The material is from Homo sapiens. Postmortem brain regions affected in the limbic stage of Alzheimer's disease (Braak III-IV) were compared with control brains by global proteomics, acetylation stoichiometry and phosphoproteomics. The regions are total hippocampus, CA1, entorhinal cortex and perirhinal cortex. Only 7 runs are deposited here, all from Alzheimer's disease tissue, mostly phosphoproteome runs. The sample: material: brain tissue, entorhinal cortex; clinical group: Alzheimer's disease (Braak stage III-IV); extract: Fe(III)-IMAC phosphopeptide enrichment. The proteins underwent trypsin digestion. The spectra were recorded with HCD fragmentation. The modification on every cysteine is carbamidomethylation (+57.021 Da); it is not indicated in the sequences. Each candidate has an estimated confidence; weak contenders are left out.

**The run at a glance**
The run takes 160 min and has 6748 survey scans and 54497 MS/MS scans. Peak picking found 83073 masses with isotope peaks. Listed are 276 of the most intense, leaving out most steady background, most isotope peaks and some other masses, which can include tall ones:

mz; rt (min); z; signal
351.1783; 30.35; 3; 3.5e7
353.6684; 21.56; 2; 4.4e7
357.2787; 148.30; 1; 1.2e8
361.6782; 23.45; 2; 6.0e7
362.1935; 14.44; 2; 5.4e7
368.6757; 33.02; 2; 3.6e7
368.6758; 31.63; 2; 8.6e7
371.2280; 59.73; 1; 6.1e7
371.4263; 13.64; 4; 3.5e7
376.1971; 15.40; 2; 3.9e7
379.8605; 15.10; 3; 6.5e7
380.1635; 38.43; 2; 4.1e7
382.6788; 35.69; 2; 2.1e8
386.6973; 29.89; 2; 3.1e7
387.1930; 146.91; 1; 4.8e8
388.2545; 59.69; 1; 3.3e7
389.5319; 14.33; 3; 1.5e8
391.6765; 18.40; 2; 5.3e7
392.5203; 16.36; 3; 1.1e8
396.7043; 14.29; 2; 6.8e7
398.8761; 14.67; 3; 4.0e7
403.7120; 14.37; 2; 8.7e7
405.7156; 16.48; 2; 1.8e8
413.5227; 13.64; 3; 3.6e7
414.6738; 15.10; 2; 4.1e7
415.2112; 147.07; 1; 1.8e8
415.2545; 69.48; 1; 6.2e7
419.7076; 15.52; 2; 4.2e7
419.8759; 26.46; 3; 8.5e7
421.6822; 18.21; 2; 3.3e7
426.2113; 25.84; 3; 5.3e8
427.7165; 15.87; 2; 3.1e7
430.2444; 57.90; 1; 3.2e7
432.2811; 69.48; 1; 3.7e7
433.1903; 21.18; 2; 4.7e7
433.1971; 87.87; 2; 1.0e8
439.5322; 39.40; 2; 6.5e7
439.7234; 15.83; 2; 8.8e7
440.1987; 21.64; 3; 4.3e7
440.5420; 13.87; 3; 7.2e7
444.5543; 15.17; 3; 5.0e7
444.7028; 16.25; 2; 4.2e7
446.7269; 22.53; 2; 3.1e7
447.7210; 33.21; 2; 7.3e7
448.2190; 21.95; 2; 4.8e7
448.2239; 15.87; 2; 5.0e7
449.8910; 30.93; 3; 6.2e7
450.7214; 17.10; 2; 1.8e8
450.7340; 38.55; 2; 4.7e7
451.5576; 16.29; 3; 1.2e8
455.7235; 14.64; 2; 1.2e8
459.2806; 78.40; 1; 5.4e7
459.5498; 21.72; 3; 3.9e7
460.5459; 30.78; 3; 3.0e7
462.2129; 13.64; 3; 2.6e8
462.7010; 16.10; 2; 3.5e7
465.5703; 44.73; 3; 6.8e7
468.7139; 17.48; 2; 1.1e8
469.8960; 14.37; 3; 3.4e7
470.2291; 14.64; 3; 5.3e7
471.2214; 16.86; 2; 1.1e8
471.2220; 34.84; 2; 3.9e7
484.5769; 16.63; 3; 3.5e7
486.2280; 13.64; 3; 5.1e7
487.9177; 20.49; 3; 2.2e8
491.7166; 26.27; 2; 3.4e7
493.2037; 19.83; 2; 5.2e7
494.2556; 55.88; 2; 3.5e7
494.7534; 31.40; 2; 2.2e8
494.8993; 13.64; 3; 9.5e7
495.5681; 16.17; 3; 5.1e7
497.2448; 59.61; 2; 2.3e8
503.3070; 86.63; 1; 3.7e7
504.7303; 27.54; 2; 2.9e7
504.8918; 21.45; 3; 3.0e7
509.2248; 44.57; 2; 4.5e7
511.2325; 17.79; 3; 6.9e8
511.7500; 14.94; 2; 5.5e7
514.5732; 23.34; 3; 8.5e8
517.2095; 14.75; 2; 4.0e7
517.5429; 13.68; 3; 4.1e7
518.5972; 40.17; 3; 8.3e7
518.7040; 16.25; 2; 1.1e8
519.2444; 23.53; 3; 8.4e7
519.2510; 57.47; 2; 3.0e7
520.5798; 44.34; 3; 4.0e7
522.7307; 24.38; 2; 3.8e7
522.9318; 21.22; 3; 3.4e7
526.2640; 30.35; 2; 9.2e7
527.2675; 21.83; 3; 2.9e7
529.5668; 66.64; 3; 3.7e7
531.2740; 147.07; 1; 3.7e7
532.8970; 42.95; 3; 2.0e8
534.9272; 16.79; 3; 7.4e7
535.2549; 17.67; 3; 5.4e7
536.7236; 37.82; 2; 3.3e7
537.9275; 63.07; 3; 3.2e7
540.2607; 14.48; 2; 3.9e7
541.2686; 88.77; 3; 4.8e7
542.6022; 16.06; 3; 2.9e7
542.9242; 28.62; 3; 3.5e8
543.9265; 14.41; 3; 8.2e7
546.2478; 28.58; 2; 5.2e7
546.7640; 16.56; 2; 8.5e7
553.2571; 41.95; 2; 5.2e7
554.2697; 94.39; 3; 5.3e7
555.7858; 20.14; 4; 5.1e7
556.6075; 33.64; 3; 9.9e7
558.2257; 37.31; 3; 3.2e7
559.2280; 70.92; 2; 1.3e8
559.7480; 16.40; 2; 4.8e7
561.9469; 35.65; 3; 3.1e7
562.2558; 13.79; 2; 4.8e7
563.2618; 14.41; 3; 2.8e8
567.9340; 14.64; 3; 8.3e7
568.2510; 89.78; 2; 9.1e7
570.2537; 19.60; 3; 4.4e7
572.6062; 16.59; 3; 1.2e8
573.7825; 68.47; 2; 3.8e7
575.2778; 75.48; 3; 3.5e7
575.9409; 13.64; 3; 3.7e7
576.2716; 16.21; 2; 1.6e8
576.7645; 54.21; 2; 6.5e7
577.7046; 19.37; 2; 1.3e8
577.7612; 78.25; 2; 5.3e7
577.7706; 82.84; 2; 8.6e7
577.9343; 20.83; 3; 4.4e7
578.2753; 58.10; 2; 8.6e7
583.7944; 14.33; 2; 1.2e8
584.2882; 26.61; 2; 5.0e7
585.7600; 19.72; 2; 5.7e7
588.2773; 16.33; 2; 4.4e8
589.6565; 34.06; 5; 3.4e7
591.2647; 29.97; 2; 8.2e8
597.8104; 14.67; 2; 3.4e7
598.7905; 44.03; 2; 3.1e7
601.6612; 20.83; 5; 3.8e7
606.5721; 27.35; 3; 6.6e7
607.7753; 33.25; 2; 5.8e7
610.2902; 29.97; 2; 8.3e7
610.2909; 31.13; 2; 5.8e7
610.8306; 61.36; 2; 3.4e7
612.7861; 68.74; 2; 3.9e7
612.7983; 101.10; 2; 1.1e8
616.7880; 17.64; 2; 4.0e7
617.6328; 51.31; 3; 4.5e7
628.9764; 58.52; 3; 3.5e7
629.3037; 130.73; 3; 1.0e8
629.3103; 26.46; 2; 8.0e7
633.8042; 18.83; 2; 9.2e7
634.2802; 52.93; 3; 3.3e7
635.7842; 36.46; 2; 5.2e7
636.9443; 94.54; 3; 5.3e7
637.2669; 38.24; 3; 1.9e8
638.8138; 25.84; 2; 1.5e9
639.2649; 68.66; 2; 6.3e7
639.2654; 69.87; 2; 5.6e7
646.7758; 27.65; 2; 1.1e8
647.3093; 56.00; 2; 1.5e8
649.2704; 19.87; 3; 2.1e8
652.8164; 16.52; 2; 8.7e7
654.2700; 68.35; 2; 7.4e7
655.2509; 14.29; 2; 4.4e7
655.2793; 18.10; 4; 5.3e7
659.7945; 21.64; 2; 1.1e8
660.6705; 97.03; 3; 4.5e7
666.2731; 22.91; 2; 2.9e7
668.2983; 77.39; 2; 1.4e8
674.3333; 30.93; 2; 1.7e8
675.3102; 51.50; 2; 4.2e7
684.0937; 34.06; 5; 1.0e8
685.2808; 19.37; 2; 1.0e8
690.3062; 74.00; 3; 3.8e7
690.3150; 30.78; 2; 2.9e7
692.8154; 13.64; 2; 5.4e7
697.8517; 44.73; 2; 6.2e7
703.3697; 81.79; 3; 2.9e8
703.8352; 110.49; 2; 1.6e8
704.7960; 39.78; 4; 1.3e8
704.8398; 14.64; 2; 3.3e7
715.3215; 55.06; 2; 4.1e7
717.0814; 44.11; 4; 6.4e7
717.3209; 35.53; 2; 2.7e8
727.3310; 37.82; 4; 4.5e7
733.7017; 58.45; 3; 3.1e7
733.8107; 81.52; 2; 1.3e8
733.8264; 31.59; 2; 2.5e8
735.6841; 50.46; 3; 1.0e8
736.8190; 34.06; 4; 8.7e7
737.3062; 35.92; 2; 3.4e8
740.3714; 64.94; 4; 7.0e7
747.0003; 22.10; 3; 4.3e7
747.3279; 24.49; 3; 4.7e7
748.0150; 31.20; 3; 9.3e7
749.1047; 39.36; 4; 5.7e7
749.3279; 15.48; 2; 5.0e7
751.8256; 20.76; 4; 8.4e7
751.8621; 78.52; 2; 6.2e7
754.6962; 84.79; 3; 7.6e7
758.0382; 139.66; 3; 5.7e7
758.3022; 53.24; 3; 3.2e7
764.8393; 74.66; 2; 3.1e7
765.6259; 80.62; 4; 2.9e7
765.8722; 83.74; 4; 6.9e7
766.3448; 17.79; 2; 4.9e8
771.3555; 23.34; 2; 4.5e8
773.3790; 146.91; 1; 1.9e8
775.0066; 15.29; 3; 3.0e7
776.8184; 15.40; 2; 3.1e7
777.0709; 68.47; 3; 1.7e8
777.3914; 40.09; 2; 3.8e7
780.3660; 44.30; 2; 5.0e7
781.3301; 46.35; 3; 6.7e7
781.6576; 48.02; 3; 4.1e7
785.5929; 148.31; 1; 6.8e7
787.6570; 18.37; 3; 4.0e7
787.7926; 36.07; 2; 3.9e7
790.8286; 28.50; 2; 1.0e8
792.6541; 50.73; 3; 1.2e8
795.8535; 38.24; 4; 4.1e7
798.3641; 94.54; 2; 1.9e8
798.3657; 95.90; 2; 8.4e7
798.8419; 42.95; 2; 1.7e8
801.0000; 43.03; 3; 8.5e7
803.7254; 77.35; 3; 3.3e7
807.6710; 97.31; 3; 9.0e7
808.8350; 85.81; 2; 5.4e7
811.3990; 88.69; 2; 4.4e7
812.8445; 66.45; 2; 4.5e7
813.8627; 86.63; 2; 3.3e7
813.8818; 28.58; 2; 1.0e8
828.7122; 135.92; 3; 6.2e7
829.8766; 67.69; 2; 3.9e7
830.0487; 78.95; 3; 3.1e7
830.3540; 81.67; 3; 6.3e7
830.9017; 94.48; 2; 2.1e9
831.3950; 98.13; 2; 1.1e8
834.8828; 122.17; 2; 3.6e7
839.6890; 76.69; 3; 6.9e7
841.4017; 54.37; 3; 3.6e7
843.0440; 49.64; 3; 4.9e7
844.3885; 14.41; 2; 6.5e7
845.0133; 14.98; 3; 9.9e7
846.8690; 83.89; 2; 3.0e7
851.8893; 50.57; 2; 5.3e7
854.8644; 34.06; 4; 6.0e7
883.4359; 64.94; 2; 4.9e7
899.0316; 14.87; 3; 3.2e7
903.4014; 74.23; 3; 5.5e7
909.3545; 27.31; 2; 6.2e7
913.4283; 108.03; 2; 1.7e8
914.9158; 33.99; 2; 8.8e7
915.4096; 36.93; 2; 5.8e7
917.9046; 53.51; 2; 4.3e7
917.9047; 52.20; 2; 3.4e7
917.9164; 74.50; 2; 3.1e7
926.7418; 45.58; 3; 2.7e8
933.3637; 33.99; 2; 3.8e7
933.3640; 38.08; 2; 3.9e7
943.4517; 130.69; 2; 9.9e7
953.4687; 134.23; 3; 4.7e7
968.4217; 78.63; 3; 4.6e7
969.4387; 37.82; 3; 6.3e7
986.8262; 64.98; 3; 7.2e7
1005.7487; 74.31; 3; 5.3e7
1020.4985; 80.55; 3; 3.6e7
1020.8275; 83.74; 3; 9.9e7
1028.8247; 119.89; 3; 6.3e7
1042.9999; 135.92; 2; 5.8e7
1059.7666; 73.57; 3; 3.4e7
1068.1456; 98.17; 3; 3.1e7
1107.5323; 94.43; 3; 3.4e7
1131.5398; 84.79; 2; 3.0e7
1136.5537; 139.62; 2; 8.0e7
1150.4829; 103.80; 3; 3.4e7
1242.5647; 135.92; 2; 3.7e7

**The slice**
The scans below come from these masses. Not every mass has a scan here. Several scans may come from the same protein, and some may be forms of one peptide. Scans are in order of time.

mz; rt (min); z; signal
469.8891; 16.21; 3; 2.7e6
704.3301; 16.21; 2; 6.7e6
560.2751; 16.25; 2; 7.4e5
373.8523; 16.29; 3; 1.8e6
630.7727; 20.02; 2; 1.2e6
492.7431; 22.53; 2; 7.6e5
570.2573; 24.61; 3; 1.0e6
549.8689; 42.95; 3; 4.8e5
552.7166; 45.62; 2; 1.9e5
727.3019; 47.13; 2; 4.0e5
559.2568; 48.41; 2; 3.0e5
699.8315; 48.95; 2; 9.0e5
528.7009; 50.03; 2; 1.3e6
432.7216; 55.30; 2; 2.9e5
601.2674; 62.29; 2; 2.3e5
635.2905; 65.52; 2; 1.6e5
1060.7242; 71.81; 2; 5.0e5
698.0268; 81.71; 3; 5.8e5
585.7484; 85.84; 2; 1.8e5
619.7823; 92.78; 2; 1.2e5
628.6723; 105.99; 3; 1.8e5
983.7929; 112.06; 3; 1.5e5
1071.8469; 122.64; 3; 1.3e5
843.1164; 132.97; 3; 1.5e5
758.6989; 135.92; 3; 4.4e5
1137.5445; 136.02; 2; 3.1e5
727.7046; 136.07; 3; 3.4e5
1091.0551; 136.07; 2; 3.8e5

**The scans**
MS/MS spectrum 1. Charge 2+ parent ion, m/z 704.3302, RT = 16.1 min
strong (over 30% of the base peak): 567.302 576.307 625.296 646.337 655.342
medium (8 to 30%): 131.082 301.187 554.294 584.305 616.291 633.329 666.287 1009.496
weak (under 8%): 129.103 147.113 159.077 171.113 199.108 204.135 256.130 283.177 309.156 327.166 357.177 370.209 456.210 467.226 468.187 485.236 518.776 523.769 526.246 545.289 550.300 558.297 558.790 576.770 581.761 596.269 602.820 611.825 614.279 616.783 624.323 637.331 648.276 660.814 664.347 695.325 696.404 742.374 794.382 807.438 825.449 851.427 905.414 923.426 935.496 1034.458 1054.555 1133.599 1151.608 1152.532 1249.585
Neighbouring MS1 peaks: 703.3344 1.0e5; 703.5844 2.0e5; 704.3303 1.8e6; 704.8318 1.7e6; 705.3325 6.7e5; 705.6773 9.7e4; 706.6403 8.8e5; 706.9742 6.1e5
Explained peaks:
m/z 147.113: y1
m/z 204.135: y2
m/z 301.187: y3
m/z 468.187: y4
m/z 666.287: y6
m/z 794.382: y7
m/z 923.426: y8
m/z 526.246: y9 2+
m/z 1152.532: y10
m/z 576.770: y10 2+
m/z 1249.585: y11
m/z 625.296: y11 2+
m/z 660.814: y12 2+
m/z 159.077: b2
m/z 256.130: b3
m/z 357.177: b4
m/z 485.236: b5
m/z 614.279: b6
m/z 742.374: b7
m/z 129.103: y1-H2O
m/z 283.177: y3-H2O
m/z 370.209: y4-H3PO4
m/z 648.276: y6-H2O
m/z 696.404: y7-H3PO4
m/z 825.449: y8-H3PO4
m/z 905.414: y8-H2O
m/z 1034.458: y9-NH3
m/z 1054.555: y10-H3PO4
m/z 1151.608: y11-H3PO4
m/z 576.307: y11-H3PO4 2+
m/z 616.291: y11-H2O 2+
m/z 616.783: y11-NH3 2+
m/z 611.825: y12-H3PO4 2+
m/z 467.226: b5-H2O
m/z 596.269: b6-H2O
m/z 1009.496: b10-H3PO4
m/z 131.082: a2
m/z 655.342: parent-H3PO4 2+
m/z 695.325: parent-H2O 2+
m/z 171.113: PT-CO internal
m/z 199.108: PT internal
m/z 309.156: PTQ-H2O internal
m/z 327.166: PTQ internal
m/z 456.210: PTQE internal
m/z 584.305: PTQEK internal
Best hit: SAPTQEKPTS[Phospho]PGK [99%]
From: Sorbin and SH3 domain-containing protein 1 (SORBS1, Q9BX66)

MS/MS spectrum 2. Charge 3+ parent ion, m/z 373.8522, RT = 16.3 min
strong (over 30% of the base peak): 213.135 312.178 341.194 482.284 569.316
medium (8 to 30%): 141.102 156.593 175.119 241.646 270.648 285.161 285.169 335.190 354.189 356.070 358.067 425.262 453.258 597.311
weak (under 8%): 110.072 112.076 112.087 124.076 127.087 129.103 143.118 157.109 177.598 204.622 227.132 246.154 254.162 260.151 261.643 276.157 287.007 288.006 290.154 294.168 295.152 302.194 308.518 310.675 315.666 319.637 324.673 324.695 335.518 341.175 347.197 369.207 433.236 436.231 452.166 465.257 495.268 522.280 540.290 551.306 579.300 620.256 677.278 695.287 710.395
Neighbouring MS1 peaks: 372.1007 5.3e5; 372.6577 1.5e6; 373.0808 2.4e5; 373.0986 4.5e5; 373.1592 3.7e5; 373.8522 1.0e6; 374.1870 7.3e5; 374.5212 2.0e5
Explained peaks:
m/z 175.119: y1
m/z 312.178: y2
m/z 156.593: y2 2+
m/z 425.262: y3
m/z 213.135: y3 2+
m/z 482.284: y4
m/z 241.646: y4 2+
m/z 569.316: y5
m/z 285.161: y5 2+
m/z 285.169: b2
m/z 452.166: b3
m/z 319.637: b5 2+
m/z 695.287: b6
m/z 157.109: y1-H2O
m/z 294.168: y2-H2O
m/z 295.152: y2-NH3
m/z 204.622: y3-NH3 2+
m/z 465.257: y4-NH3
m/z 551.306: y5-H2O
m/z 276.157: y5-H2O 2+
m/z 369.207: y7-H3PO4 2+
m/z 433.236: y8-H3PO4 2+
m/z 354.189: b3-H3PO4
m/z 177.598: b3-H3PO4 2+
m/z 453.258: b4-H3PO4
m/z 227.132: b4-H3PO4 2+
m/z 540.290: b5-H3PO4
m/z 620.256: b5-H2O
m/z 270.648: b5-H3PO4 2+
m/z 597.311: b6-H3PO4
m/z 677.278: b6-H2O
m/z 710.395: b7-H3PO4
m/z 341.194: parent-H3PO4 3+
m/z 110.072: H immonium
m/z 112.087: R-NH3 immonium
Best hit: RQS[Phospho]VSGLHR [99%]
From: Leucine-rich repeat-containing protein 47 (LRRC47, Q8N1G4)

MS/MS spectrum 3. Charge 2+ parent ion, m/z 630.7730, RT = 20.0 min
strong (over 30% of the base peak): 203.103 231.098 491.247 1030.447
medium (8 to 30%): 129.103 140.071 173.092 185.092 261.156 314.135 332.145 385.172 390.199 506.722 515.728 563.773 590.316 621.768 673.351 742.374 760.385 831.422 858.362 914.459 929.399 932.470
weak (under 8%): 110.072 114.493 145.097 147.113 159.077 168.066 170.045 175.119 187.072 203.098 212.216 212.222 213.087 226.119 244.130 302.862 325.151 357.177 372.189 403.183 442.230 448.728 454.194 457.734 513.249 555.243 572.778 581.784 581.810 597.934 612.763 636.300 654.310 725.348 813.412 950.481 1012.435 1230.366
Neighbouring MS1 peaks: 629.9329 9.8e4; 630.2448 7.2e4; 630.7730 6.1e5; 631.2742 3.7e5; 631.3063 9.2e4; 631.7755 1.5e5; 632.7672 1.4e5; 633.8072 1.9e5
Explained peaks:
m/z 147.113: y1
m/z 261.156: y2
m/z 390.199: y3
m/z 491.247: y4
m/z 590.316: y5
m/z 858.362: y7
m/z 929.399: y8
m/z 1030.447: y9
m/z 515.728: y9 2+
m/z 231.098: b2
m/z 332.145: b3
m/z 403.183: b4
m/z 129.103: y1-H2O
m/z 244.130: y2-NH3
m/z 372.189: y3-H2O
m/z 673.351: y6-H3PO4
m/z 760.385: y7-H3PO4
m/z 831.422: y8-H3PO4
m/z 932.470: y9-H3PO4
m/z 1012.435: y9-H2O
m/z 506.722: y9-H2O 2+
m/z 213.087: b2-H2O
m/z 314.135: b3-H2O
m/z 385.172: b4-H2O
m/z 203.103: a2
m/z 581.784: parent-H3PO4 2+
m/z 621.768: parent-H2O 2+
m/z 145.097: TA-CO internal
m/z 159.077: AS internal
m/z 173.092: TA internal
Best hit: TETAST[Phospho]VTENK [60%]; TETAS[Phospho]TVTENK [40%]
Same sequence; the site is what is uncertain.
From: Tyrosine-protein phosphatase non-receptor type substrate 1 (SIRPA, P78324)

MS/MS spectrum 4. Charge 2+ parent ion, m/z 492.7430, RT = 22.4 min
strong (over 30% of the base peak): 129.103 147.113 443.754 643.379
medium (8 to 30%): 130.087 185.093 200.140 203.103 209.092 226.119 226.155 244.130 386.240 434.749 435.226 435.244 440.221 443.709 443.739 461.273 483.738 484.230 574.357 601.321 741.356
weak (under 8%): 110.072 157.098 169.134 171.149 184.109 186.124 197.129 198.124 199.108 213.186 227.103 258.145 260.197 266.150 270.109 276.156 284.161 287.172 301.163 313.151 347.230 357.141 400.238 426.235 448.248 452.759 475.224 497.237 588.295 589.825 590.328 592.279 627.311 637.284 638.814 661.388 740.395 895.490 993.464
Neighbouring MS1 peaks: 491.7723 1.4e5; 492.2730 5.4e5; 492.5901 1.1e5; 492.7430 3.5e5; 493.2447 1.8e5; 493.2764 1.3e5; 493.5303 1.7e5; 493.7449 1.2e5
Explained peaks:
m/z 147.113: y1
m/z 260.197: y2
m/z 347.230: y3
m/z 461.273: y4
m/z 574.357: y5
m/z 741.356: y6
m/z 435.226: y7 2+
m/z 244.130: b2
m/z 129.103: y1-H2O
m/z 130.087: y1-NH3
m/z 643.379: y6-H3PO4
m/z 386.240: y7-H3PO4 2+
m/z 226.119: b2-H2O
m/z 227.103: b2-NH3
m/z 313.151: b3-H3PO4
m/z 426.235: b4-H3PO4
m/z 627.311: b6-H3PO4
m/z 740.395: b7-H3PO4
m/z 443.754: parent-H3PO4 2+
m/z 483.738: parent-H2O 2+
m/z 484.230: parent-NH3 2+
Best hit: DKS[Phospho]INSLK [99%]
From: Antiviral innate immune response effector IFIT1 (IFIT1, P09914)

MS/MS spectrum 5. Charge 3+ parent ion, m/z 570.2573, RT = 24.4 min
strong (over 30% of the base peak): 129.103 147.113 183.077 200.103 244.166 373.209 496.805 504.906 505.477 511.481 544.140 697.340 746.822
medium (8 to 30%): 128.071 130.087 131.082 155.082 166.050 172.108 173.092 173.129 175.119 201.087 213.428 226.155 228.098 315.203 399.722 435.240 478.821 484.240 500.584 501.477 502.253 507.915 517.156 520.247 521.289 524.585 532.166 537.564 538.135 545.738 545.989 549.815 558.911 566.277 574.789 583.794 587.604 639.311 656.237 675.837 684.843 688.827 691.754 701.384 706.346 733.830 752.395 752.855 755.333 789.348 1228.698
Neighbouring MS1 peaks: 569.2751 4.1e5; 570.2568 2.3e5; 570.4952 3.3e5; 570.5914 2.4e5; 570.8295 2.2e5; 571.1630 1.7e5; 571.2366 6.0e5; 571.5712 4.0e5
Explained peaks:
m/z 147.113: y1
m/z 373.209: y3
m/z 502.253: y4
m/z 639.311: y5
m/z 752.395: y6
m/z 201.087: b2
m/z 129.103: y1-H2O
m/z 130.087: y1-NH3
m/z 484.240: y4-H2O
m/z 583.794: y10-NH3 2+
m/z 183.077: b2-H2O
m/z 173.092: a2
Best hit: AQ[Deamidated]GS[Phospho]TSSTRLHEPEK [35%]; AQGS[Phospho]TSSTRLHEPEK via the M+1 peak [30%]; AQGST[Phospho]SSTRLHEPEK via the M+1 peak [10%]; AQGSTS[Phospho]STRLHEPEK via the M+1 peak [5%]
From: Tyrosine-protein phosphatase non-receptor type substrate 1 (SIRPA, P78324), if the peptide is right

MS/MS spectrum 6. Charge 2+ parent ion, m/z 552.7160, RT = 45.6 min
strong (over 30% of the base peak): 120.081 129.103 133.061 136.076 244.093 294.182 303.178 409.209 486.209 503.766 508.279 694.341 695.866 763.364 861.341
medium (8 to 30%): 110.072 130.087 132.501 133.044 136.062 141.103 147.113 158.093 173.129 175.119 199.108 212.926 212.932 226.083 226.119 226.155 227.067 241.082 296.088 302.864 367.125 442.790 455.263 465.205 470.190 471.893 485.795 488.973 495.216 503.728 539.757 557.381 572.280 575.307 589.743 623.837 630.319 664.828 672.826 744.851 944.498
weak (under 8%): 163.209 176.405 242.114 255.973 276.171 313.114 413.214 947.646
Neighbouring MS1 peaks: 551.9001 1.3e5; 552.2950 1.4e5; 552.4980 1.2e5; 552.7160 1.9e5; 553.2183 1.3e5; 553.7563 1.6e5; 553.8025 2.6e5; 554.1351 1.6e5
Explained peaks:
m/z 147.113: y1
m/z 294.182: y2
m/z 409.209: y3
m/z 508.279: y4
m/z 694.341: y6
m/z 861.341: y7
m/z 244.093: b2
m/z 129.103: y1-H2O
m/z 130.087: y1-NH3
m/z 276.171: y2-H2O
m/z 763.364: y7-H3PO4
m/z 226.083: b2-H2O
m/z 227.067: b2-NH3
m/z 313.114: b3-H3PO4
m/z 503.728: parent-H3PO4 2+
m/z 120.081: F immonium
Best hit: DQS[Phospho]GEVDFK [99%]
From: Phosphorylase b kinase regulatory subunit alpha, skeletal muscle isoform (PHKA1, P46020)

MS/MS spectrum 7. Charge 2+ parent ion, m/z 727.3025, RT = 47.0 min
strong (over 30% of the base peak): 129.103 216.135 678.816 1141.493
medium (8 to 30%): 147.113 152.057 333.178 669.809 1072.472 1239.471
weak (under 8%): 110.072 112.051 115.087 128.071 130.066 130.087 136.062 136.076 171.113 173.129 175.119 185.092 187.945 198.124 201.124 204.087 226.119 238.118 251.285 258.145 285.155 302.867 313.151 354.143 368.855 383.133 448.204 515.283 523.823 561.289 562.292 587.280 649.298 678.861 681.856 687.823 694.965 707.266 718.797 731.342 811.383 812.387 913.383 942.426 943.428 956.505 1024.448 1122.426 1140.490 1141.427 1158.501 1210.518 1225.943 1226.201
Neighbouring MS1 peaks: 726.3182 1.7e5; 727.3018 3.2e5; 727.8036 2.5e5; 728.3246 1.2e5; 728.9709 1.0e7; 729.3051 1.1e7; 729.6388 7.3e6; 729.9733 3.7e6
Explained peaks:
m/z 147.113: y1
m/z 333.178: y3
m/z 448.204: y4
m/z 561.289: y5
m/z 811.383: y7
m/z 942.426: y8
m/z 216.135: b2
m/z 383.133: b3
m/z 129.103: y1-H2O
m/z 130.087: y1-NH3
m/z 258.145: y2-H2O
m/z 1140.490: y10-H3PO4
m/z 198.124: b2-H2O
m/z 285.155: b3-H3PO4
m/z 136.076: Y immonium
Best hit: SKS[Phospho]EMSYIDGEK [50%]; S[Phospho]KSEMSYIDGEK [45%]
Same sequence; the site is what is uncertain.
From: Sorbin and SH3 domain-containing protein 1 (SORBS1, Q9BX66)

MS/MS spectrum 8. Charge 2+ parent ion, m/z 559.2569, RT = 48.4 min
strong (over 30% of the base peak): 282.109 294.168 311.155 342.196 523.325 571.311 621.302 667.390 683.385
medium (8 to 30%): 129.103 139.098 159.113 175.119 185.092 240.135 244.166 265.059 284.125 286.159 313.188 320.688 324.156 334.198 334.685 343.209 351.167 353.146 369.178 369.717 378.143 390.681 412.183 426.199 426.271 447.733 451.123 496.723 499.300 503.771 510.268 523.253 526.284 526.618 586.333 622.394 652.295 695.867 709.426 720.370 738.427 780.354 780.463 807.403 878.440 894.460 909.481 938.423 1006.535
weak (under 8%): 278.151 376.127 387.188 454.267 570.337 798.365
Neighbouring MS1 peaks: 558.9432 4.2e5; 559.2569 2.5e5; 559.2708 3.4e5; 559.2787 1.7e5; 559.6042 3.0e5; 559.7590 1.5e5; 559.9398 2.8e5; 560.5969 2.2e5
Explained peaks:
m/z 175.119: y1
m/z 343.209: y3
m/z 570.337: y6
m/z 667.390: y7
m/z 334.198: y7 2+
m/z 738.427: y8
m/z 369.717: y8 2+
m/z 265.059: b2
m/z 451.123: b4
m/z 282.109: b3-H3PO4
m/z 353.146: b4-H3PO4
m/z 510.268: parent-H3PO4 2+
m/z 284.125: PDA internal
Best hit: S[Phospho]PDAPGGLPAR [99%]
From: Paraneoplastic antigen Ma6F (PNMA6F, A0A0J9YX94)

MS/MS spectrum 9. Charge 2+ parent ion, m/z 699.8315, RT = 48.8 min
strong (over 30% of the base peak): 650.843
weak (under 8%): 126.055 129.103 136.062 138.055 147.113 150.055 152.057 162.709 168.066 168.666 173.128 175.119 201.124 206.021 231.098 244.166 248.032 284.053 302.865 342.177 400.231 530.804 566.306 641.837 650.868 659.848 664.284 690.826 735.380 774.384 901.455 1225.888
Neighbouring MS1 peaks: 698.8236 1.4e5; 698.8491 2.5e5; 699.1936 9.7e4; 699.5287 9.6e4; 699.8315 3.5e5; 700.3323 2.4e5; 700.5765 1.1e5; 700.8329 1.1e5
Explained peaks:
m/z 175.119: y1
m/z 400.231: y3
m/z 664.284: y5
m/z 735.380: b6
m/z 566.306: y5-H3PO4
m/z 530.804: y9-H3PO4 2+
m/z 901.455: b8-H3PO4
m/z 650.843: parent-H3PO4 2+
m/z 690.826: parent-H2O 2+
Best hit: [Gln->pyro-Glu]-QEPLRQPS[Phospho]PQR [90%]
From: Neuroligin-3 (NLGN3, Q9NZ94)

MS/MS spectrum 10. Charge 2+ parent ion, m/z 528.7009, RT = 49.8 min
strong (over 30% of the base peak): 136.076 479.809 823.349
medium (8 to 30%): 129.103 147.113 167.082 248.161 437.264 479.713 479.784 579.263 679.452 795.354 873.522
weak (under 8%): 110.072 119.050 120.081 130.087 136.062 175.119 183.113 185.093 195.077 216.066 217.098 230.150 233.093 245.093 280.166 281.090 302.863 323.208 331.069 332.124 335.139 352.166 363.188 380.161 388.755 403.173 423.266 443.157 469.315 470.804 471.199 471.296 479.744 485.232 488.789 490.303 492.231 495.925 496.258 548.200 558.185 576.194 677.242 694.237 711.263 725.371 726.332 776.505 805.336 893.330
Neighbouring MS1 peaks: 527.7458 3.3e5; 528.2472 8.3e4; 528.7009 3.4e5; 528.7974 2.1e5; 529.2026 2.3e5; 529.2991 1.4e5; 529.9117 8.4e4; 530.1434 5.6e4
Explained peaks:
m/z 147.113: y1
m/z 248.161: y2
m/z 363.188: y3
m/z 492.231: y4
m/z 579.263: y5
m/z 726.332: y6
m/z 893.330: y7
m/z 331.069: b2
m/z 129.103: y1-H2O
m/z 130.087: y1-NH3
m/z 230.150: y2-H2O
m/z 795.354: y7-H3PO4
m/z 233.093: b2-H3PO4
m/z 380.161: b3-H3PO4
m/z 711.263: b6-H3PO4
m/z 479.713: parent-H3PO4 2+
m/z 120.081: F immonium
m/z 136.076: Y immonium
Best hit: YS[Phospho]FSEDTK [99%]
From: Sorbin and SH3 domain-containing protein 1 (SORBS1, Q9BX66)

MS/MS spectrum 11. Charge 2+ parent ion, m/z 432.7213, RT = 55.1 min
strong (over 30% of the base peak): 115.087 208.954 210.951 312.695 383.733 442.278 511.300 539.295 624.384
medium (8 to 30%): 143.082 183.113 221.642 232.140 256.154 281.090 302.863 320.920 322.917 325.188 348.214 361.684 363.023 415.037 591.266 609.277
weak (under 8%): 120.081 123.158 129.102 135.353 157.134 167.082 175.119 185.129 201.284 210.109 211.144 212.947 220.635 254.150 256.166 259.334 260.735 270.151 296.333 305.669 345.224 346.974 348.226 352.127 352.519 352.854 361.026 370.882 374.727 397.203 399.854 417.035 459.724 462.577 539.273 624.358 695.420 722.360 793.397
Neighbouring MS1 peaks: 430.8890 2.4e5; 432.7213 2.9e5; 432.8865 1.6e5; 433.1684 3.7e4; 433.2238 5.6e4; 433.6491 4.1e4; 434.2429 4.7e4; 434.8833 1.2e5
Explained peaks:
m/z 175.119: y1
m/z 232.140: y2
m/z 345.224: y3
m/z 442.278: y4
m/z 221.642: y4 2+
m/z 609.277: y5
m/z 722.360: y6
m/z 361.684: y6 2+
m/z 793.397: y7
m/z 397.203: y7 2+
m/z 143.082: b2
m/z 256.166: b3
m/z 511.300: y5-H3PO4
m/z 591.266: y5-H2O
m/z 256.154: y5-H3PO4 2+
m/z 624.384: y6-H3PO4
m/z 312.695: y6-H3PO4 2+
m/z 695.420: y7-H3PO4
m/z 348.214: y7-H3PO4 2+
m/z 325.188: b4-H3PO4
m/z 115.087: a2
m/z 383.733: parent-H3PO4 2+
m/z 157.134: AL-CO internal
m/z 185.129: AL internal
m/z 211.144: PL internal
m/z 281.090: LS[Phospho] internal
m/z 352.127: ALS[Phospho] internal
Best hit: AALS[Phospho]PLGR [99%]
From: Paraneoplastic antigen Ma6F (PNMA6F, A0A0J9YX94) (or a close relative)

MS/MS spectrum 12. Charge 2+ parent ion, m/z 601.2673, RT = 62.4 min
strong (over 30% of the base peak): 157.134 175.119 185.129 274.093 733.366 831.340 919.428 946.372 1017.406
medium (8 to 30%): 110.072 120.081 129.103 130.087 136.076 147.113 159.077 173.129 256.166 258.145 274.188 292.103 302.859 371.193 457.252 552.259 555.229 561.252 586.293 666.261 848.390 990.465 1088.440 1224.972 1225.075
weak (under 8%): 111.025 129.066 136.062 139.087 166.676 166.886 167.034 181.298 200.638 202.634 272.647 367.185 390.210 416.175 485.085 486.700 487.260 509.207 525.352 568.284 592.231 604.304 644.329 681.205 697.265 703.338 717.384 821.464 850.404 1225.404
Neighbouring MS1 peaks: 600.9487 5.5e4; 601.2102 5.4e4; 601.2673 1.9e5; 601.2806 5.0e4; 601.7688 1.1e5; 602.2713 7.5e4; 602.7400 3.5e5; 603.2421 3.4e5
Explained peaks:
m/z 175.119: y1
m/z 274.188: y2
m/z 555.229: y4
m/z 831.340: y6
m/z 416.175: y6 2+
m/z 946.372: y7
m/z 1017.406: y8
m/z 509.207: y8 2+
m/z 1088.440: y9
m/z 185.129: b2
m/z 256.166: b3
m/z 371.193: b4
m/z 457.252: y4-H3PO4
m/z 586.293: y5-H3PO4
m/z 666.261: y5-H2O
m/z 733.366: y6-H3PO4
m/z 367.185: y6-H3PO4 2+
m/z 848.390: y7-H3PO4
m/z 919.428: y8-H3PO4
m/z 990.465: y9-H3PO4
m/z 157.134: a2
m/z 120.081: F immonium
Best hit: LAADFENS[Phospho]VR [99%]
From: Antiviral innate immune response effector IFIT1 (IFIT1, P09914)

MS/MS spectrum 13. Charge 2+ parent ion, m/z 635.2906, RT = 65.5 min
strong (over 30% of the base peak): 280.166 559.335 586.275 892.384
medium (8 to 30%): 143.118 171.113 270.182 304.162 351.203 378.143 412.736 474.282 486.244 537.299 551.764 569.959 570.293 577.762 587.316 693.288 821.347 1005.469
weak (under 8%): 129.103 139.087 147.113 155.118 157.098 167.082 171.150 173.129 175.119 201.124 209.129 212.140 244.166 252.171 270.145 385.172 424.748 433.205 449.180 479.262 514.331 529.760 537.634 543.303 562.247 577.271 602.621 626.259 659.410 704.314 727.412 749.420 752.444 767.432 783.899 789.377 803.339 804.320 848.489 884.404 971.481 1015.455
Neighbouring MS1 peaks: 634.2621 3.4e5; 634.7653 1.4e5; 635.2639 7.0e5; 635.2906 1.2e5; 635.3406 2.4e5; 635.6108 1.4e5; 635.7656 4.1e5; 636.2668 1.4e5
Explained peaks:
m/z 175.119: y1
m/z 304.162: y2
m/z 587.316: y5
m/z 789.377: y7
m/z 201.124: b2
m/z 570.293: y5-NH3
m/z 971.481: y9-H3PO4
m/z 486.244: y9-H3PO4 2+
m/z 529.760: y10-H3PO4 2+
m/z 270.145: b3-H3PO4
m/z 173.129: a2
Best hit: LSS[Phospho]LSDPVSER [90%]
From: Sorbin and SH3 domain-containing protein 1 (SORBS1, Q9BX66)

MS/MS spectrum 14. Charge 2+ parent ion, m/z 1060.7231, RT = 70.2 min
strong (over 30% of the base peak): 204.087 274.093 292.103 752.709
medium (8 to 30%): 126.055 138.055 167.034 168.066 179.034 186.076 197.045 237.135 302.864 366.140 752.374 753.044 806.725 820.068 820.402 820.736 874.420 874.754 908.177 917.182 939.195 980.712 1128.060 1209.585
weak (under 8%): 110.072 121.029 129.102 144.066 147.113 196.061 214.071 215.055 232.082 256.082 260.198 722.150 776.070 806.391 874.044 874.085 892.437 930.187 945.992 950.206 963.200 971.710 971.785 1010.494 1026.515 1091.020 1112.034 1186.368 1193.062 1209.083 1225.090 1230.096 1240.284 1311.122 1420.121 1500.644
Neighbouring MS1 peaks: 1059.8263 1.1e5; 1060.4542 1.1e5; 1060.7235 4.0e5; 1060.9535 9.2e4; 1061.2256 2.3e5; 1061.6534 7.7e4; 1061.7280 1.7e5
Explained peaks: -
Best hit: unassigned

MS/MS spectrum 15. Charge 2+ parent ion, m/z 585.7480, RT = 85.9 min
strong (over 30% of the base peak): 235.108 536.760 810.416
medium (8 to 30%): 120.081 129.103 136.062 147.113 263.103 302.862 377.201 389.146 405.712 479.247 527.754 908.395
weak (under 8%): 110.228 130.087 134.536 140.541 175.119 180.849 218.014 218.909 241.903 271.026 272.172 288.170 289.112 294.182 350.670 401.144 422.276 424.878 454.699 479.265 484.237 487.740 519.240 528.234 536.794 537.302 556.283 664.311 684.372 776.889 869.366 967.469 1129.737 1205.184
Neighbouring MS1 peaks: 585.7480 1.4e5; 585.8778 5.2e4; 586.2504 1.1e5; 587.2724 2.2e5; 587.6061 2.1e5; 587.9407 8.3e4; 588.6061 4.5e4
Explained peaks:
m/z 147.113: y1
m/z 294.182: y2
m/z 422.276: y3
m/z 537.302: y4
m/z 684.372: y5
m/z 908.395: y7
m/z 454.699: y7 2+
m/z 528.234: y8 2+
m/z 263.103: b2
m/z 129.103: y1-H2O
m/z 130.087: y1-NH3
m/z 377.201: y6-H3PO4 2+
m/z 810.416: y7-H3PO4
m/z 405.712: y7-H3PO4 2+
m/z 479.247: y8-H3PO4 2+
m/z 389.146: b4-H3PO4
m/z 235.108: a2
m/z 536.760: parent-H3PO4 2+
m/z 120.081: F immonium
Best hit: DFGS[Phospho]FDKFK [99%]
From: Superoxide dismutase [Mn], mitochondrial (SOD2, P04179)

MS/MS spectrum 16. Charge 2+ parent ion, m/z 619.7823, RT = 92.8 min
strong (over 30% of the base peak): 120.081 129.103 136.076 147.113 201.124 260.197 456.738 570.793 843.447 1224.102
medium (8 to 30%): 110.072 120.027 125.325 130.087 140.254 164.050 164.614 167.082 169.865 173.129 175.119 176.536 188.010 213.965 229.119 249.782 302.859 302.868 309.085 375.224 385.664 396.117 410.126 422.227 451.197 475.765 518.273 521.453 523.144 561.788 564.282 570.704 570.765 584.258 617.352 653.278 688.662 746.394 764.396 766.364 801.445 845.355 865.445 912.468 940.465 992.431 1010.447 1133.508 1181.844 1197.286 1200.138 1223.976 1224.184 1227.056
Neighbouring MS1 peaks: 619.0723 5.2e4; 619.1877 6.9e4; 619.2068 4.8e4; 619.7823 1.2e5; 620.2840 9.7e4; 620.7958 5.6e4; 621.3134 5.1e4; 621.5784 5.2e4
Explained peaks:
m/z 147.113: y1
m/z 260.197: y2
m/z 375.224: y3
m/z 617.352: y5
m/z 746.394: y6
m/z 843.447: y7
m/z 422.227: y7 2+
m/z 1010.447: y8
m/z 229.119: b2
m/z 396.117: b3
m/z 129.103: y1-H2O
m/z 130.087: y1-NH3
m/z 912.468: y8-H3PO4
m/z 992.431: y8-H2O
m/z 456.738: y8-H3PO4 2+
m/z 653.278: b6-H3PO4
m/z 766.364: b7-H3PO4
m/z 201.124: a2
m/z 570.793: parent-H3PO4 2+
m/z 523.144: S[Phospho]PEE internal
m/z 584.258: PEEID internal
Best hit: DIS[Phospho]PEEIDLK [99%]
From: Sorbin and SH3 domain-containing protein 1 (SORBS1, Q9BX66)

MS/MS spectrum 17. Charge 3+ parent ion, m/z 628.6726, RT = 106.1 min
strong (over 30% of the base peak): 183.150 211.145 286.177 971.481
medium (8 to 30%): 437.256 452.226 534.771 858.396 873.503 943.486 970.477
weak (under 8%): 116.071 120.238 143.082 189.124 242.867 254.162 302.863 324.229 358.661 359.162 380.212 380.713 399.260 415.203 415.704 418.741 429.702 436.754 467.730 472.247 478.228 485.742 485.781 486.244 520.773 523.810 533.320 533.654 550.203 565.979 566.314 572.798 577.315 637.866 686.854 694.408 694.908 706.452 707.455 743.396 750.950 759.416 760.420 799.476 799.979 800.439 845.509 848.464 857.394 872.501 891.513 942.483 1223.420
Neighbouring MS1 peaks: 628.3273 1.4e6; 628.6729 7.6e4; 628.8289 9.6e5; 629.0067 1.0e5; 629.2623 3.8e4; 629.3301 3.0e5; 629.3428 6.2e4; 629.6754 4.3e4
Explained peaks:
m/z 467.730: y7 2+
m/z 572.798: y9 2+
m/z 686.854: y11 2+
m/z 743.396: y12 2+
m/z 848.464: y14 2+
m/z 565.979: y14 3+
m/z 418.741: y7-H3PO4 2+
m/z 523.810: y9-H3PO4 2+
m/z 637.866: y11-H3PO4 2+
m/z 694.408: y12-H3PO4 2+
m/z 750.950: y13-H3PO4 2+
m/z 799.476: y14-H3PO4 2+
m/z 694.908: y12-H3PO4 2+ M+1
m/z 799.979: y14-H3PO4 2+ M+1
Best hit: STPLLVEPLPES[Phospho]PLRR [90%]
From: PDZ domain-containing protein 4 (PDZD4, Q76G19)

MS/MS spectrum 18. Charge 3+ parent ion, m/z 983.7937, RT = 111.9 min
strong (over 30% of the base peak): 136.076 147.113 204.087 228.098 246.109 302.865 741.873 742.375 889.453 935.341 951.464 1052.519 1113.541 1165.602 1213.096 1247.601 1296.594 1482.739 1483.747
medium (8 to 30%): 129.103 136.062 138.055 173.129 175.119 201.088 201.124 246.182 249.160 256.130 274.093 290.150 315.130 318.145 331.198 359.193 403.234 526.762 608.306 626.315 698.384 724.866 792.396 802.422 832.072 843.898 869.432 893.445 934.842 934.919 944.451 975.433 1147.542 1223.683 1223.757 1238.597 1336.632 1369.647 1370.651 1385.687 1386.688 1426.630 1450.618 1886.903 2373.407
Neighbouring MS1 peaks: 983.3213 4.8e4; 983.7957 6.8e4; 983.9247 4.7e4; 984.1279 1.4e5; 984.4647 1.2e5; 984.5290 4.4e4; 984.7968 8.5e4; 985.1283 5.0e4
Explained peaks:
m/z 147.113: y1
m/z 246.182: y2
m/z 802.422: y7
m/z 889.453: y8
m/z 1052.519: y9
m/z 526.762: y9 2+
m/z 1165.602: y10
m/z 1385.687: y12
m/z 1482.739: y13
m/z 741.873: y13 2+
m/z 792.396: y14 2+
m/z 1886.903: y17
m/z 1113.541: y20 2+
m/z 246.109: b3
m/z 359.193: b4
m/z 129.103: y1-H2O
m/z 228.098: b3-H2O
m/z 626.315: b7-H3PO4
m/z 1369.647: b14-H3PO4
m/z 331.198: a4
m/z 256.130: TPG internal
m/z 318.145: PGY internal
m/z 136.076: Y immonium
m/z 742.375: y13 2+ M+1
m/z 1370.651: b14-H3PO4 M+1
m/z 1386.688: y12 M+1
m/z 1483.747: y13 M+1
Best hit: SSAIS[Phospho]PTPEISSETPGYIYSSNFHAVK [60%]; SSAISPT[Phospho]PEISSETPGYIYSSNFHAVK [40%]
Same sequence; the site is what is uncertain.
From: Sorbin and SH3 domain-containing protein 1 (SORBS1, Q9BX66)

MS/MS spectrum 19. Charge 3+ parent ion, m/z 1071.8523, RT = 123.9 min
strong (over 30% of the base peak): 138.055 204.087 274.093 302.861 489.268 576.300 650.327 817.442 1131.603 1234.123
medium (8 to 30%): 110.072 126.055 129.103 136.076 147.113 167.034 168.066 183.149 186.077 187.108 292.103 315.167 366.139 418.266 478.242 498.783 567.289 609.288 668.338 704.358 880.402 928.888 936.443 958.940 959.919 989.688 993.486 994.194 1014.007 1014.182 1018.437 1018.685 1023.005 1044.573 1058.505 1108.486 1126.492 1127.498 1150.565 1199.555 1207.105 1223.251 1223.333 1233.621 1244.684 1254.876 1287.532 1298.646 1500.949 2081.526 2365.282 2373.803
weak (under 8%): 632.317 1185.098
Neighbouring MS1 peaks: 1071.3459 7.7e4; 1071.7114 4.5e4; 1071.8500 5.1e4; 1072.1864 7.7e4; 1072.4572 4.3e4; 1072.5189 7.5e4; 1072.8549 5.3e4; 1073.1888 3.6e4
Explained peaks:
m/z 147.113: y1
m/z 489.268: y5
m/z 576.300: y6
m/z 704.358: y7
m/z 817.442: y8
m/z 1044.573: y10
m/z 1131.603: y11
m/z 1244.684: y12
m/z 1185.098: y24 2+
m/z 1233.621: y25 2+
m/z 567.289: b6
m/z 1126.492: b11
m/z 928.888: b19 2+
m/z 129.103: y1-H2O
m/z 478.242: b5-H2O
m/z 650.327: b7-H3PO4
m/z 1108.486: b11-H2O
m/z 936.443: b20-H3PO4 2+
m/z 187.108: SV internal
m/z 315.167: LSN internal
m/z 110.072: H immonium
m/z 1127.498: b11 M+1
m/z 1234.123: y25 2+ M+1
Best hit: HSVTAAT[Phospho]PPPSPTSGESGDLLSNLLQSPSSAK [75%]; HSVTAATPPPS[Phospho]PTSGESGDLLSNLLQSPSSAK [15%]
Same sequence; the site is what is uncertain.
From: Exportin-6 (XPO6, Q96QU8)

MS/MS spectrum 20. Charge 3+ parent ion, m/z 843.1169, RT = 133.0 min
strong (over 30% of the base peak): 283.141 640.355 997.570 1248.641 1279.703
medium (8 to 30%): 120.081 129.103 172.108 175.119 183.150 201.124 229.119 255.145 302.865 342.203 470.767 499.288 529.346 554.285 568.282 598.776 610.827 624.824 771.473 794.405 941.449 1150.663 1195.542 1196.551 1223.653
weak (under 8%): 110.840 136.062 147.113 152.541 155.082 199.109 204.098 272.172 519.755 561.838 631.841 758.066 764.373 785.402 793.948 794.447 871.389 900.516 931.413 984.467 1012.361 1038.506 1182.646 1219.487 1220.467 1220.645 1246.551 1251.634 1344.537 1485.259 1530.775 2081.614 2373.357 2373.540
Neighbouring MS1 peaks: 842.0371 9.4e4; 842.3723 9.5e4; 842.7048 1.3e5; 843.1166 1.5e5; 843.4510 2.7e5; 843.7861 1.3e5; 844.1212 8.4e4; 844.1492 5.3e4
Explained peaks:
m/z 175.119: y1
m/z 529.346: y4
m/z 771.473: y6
m/z 900.516: y7
m/z 997.570: y8
m/z 499.288: y8 2+
m/z 1182.646: y10
m/z 1279.703: y11
m/z 640.355: y11 2+
m/z 793.948: y14 2+
m/z 941.449: b8
m/z 1038.506: b9
m/z 519.755: b9 2+
m/z 568.282: b10 2+
m/z 1248.641: b11
m/z 624.824: b11 2+
m/z 1530.775: b14
m/z 631.841: y11-NH3 2+
m/z 470.767: b9-H3PO4 2+
m/z 1150.663: b11-H3PO4
m/z 183.150: a2
m/z 1220.645: a11
m/z 155.082: PG internal
m/z 283.141: PGQ internal
m/z 794.447: y14 2+ M+1
Best hit: LPLALHDT[Phospho]PPIPGQPEEIQLLR [90%]
From: P2X purinoceptor 7 (P2RX7, Q99572)

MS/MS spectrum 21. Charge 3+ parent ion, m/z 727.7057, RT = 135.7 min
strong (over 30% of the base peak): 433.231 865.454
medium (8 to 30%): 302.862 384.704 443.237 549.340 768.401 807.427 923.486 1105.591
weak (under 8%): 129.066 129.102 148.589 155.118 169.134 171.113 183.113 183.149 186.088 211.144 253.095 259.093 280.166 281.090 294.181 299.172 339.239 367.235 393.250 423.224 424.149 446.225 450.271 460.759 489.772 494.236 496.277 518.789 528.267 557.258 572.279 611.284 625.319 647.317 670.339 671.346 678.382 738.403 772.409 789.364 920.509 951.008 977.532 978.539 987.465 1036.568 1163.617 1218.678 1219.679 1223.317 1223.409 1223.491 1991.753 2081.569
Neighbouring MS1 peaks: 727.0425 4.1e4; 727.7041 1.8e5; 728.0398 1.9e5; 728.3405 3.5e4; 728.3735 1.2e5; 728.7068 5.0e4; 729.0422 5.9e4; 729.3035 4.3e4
Explained peaks:
m/z 443.237: y5
m/z 572.279: y6
m/z 671.346: y7
m/z 768.401: y8
m/z 384.704: y8 2+
m/z 865.454: y9
m/z 433.231: y9 2+
m/z 978.539: y10
m/z 489.772: y10 2+
m/z 1163.617: y12
m/z 951.008: y19 2+
m/z 281.090: b2
m/z 647.317: b6
m/z 183.113: b2-H3PO4
m/z 280.166: b3-H3PO4
m/z 393.250: b4-H3PO4
m/z 450.271: b5-H3PO4
m/z 549.340: b6-H3PO4
m/z 678.382: b7-H3PO4
m/z 807.427: b8-H3PO4
m/z 920.509: b9-H3PO4
m/z 977.532: b10-H3PO4
m/z 1105.591: b11-H3PO4
m/z 1218.678: b12-H3PO4
m/z 253.095: a2
m/z 171.113: LG internal
m/z 183.149: LP-CO internal
m/z 186.088: GQ internal
m/z 211.144: LP internal
m/z 259.093: EE internal
m/z 294.181: PPV internal
m/z 299.172: LGQ internal
m/z 367.235: PLGV internal
m/z 423.224: PPVE internal
m/z 496.277: PLGVE internal
m/z 625.319: PLGVEE internal
m/z 1219.679: b12-H3PO4 M+1
Best hit: S[Phospho]LPLGVEELGQLPPVEGPGGR [99%]
From: Regulator of G-protein signaling 14 (RGS14, O43566)

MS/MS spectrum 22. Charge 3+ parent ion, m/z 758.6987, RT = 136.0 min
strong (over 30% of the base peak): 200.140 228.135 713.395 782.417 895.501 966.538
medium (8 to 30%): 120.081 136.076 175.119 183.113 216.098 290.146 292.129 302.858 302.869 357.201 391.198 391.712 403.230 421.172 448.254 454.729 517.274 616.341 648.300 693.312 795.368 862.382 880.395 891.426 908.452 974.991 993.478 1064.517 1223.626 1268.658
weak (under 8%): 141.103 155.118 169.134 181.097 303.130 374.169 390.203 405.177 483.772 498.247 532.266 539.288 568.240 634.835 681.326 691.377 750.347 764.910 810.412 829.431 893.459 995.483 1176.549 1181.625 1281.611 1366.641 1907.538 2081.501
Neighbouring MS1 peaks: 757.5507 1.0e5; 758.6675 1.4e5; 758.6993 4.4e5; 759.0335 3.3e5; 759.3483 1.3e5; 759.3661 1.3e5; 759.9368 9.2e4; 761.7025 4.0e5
Explained peaks:
m/z 175.119: y1
m/z 290.146: y2
m/z 403.230: y3
m/z 517.274: y4
m/z 616.341: y5
m/z 713.395: y6
m/z 357.201: y6 2+
m/z 880.395: y7
m/z 993.478: y8
m/z 1064.517: y9
m/z 1366.641: y12
m/z 228.135: b2
m/z 391.198: b3
m/z 648.300: b5
m/z 795.368: b6
m/z 908.452: b7
m/z 995.483: b8
m/z 1281.611: b11
m/z 782.417: y7-H3PO4
m/z 862.382: y7-H2O
m/z 391.712: y7-H3PO4 2+
m/z 895.501: y8-H3PO4
m/z 448.254: y8-H3PO4 2+
m/z 966.538: y9-H3PO4
m/z 483.772: y9-H3PO4 2+
m/z 1181.625: y11-H3PO4
m/z 1268.658: y12-H3PO4
m/z 634.835: y12-H3PO4 2+
m/z 691.377: y13-H3PO4 2+
m/z 764.910: y14-H3PO4 2+
m/z 829.431: y15-H3PO4 2+
m/z 893.459: y16-H3PO4 2+
m/z 974.991: y17-H3PO4 2+
m/z 374.169: b3-NH3
m/z 891.426: b7-NH3
m/z 200.140: a2
m/z 216.098: SQ internal
m/z 292.129: YQ internal
m/z 303.130: SSQ internal
m/z 390.203: EFL internal
m/z 405.177: QEF internal
m/z 421.172: YQE internal
m/z 568.240: YQEF internal
m/z 120.081: F immonium
m/z 136.076: Y immonium
Best hit: NIYQEFLSSQALS[Phospho]PVNIDR [99%]
From: Regulator of G-protein signaling 14 (RGS14, O43566)

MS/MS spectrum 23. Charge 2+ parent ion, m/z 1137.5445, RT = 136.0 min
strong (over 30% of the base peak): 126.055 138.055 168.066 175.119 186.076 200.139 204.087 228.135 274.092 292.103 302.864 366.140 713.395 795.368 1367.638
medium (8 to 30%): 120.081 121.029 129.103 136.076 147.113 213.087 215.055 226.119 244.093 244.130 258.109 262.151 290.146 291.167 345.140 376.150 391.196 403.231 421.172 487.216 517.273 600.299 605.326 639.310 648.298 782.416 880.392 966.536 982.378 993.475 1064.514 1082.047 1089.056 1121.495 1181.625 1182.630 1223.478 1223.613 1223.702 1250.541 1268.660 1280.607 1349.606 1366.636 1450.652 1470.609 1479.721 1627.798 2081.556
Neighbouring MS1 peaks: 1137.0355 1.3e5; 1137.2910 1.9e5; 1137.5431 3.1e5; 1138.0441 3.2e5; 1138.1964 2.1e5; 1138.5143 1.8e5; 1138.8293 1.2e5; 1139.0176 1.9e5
The same neutral mass as scan 22, at another charge and at about the same time. Recurring here: that scan's y2, y3, y4, y6, y7, y8, y9 and y12.
Explained peaks:
m/z 175.119: y1
m/z 290.146: y2
m/z 403.231: y3
m/z 517.273: y4
m/z 713.395: y6
m/z 880.392: y7
m/z 993.475: y8
m/z 1064.514: y9
m/z 1366.636: y12
m/z 1479.721: y13
m/z 228.135: b2
m/z 391.196: b3
m/z 648.298: b5
m/z 795.368: b6
m/z 782.416: y7-H3PO4
m/z 966.536: y9-H3PO4
m/z 1181.625: y11-H3PO4
m/z 1268.660: y12-H3PO4
m/z 1349.606: y12-NH3
m/z 200.139: a2
m/z 421.172: YQE internal
m/z 120.081: F immonium
m/z 136.076: Y immonium
m/z 1182.630: y11-H3PO4 M+1
m/z 1367.638: y12 M+1
Best hit: NIYQEFLSSQALS[Phospho]PVNIDR [99%]
From: Regulator of G-protein signaling 14 (RGS14, O43566)

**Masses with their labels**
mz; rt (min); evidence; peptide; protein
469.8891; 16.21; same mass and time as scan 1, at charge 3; SAPTQEKPTS[Phospho]PGK; SORBS1
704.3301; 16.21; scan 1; SAPTQEKPTS[Phospho]PGK; SORBS1
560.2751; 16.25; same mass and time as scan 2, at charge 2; RQS[Phospho]VSGLHR; LRRC47
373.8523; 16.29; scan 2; RQS[Phospho]VSGLHR; LRRC47
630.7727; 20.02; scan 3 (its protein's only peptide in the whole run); TETAST[Phospho]VTENK (site uncertain); SIRPA (rests on one peptide)
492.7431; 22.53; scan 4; DKS[Phospho]INSLK; IFIT1
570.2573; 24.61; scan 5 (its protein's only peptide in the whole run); AQ[Deamidated]GS[Phospho]TSSTRLHEPEK (only a guess); SIRPA, if the peptide is right (rests on one peptide)
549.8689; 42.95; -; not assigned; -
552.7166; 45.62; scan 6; DQS[Phospho]GEVDFK; PHKA1
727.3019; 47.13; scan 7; SKS[Phospho]EMSYIDGEK (site uncertain); SORBS1
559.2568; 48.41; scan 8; S[Phospho]PDAPGGLPAR; PNMA6F
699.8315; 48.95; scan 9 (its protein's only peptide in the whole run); [Gln->pyro-Glu]-QEPLRQPS[Phospho]PQR; NLGN3 (rests on one peptide)
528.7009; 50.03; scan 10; YS[Phospho]FSEDTK; SORBS1
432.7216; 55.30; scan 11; AALS[Phospho]PLGR; PNMA6F (or a close relative)
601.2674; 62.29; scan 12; LAADFENS[Phospho]VR; IFIT1
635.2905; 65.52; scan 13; LSS[Phospho]LSDPVSER; SORBS1
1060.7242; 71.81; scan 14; not assigned; -
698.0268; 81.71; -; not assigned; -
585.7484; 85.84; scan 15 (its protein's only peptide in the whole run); DFGS[Phospho]FDKFK; SOD2 (rests on one peptide)
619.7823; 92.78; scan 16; DIS[Phospho]PEEIDLK; SORBS1
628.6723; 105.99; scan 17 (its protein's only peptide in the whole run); STPLLVEPLPES[Phospho]PLRR; PDZD4 (rests on one peptide)
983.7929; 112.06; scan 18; SSAIS[Phospho]PTPEISSETPGYIYSSNFHAVK (site uncertain); SORBS1
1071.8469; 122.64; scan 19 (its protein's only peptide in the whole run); HSVTAAT[Phospho]PPPSPTSGESGDLLSNLLQSPSSAK (site uncertain); XPO6 (rests on one peptide)
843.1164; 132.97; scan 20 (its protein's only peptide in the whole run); LPLALHDT[Phospho]PPIPGQPEEIQLLR; P2RX7 (rests on one peptide)
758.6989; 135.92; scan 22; NIYQEFLSSQALS[Phospho]PVNIDR; RGS14
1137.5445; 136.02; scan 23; NIYQEFLSSQALS[Phospho]PVNIDR; RGS14
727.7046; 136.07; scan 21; S[Phospho]LPLGVEELGQLPPVEGPGGR; RGS14
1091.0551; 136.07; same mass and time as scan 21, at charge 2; S[Phospho]LPLGVEELGQLPPVEGPGGR; RGS14

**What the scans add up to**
- Scans 1, 7, 10, 13, 16 and 18: 6 peptides of Sorbin and SH3 domain-containing protein 1 (SORBS1, Q9BX66). These scans cover residues 324-334, 341-353, 464-471, 479-490, 554-563 and 636-662 of its 1292 residues.
- Scans 4 and 12: 2 peptides of Antiviral innate immune response effector IFIT1 (IFIT1, P09914). These scans cover residues 416-423 and 466-475 of its 478 residues.
- Scans 8 and 11: 2 peptides of Paraneoplastic antigen Ma6F (PNMA6F, A0A0J9YX94). These scans cover residues 37-44 and 506-516 of its 578 residues. 1 of the peptides could also come from a close relative.
- Scans 21, 22 and 23: 2 peptides of Regulator of G-protein signaling 14 (RGS14, O43566). These scans cover residues 120-138 and 218-238 of its 566 residues.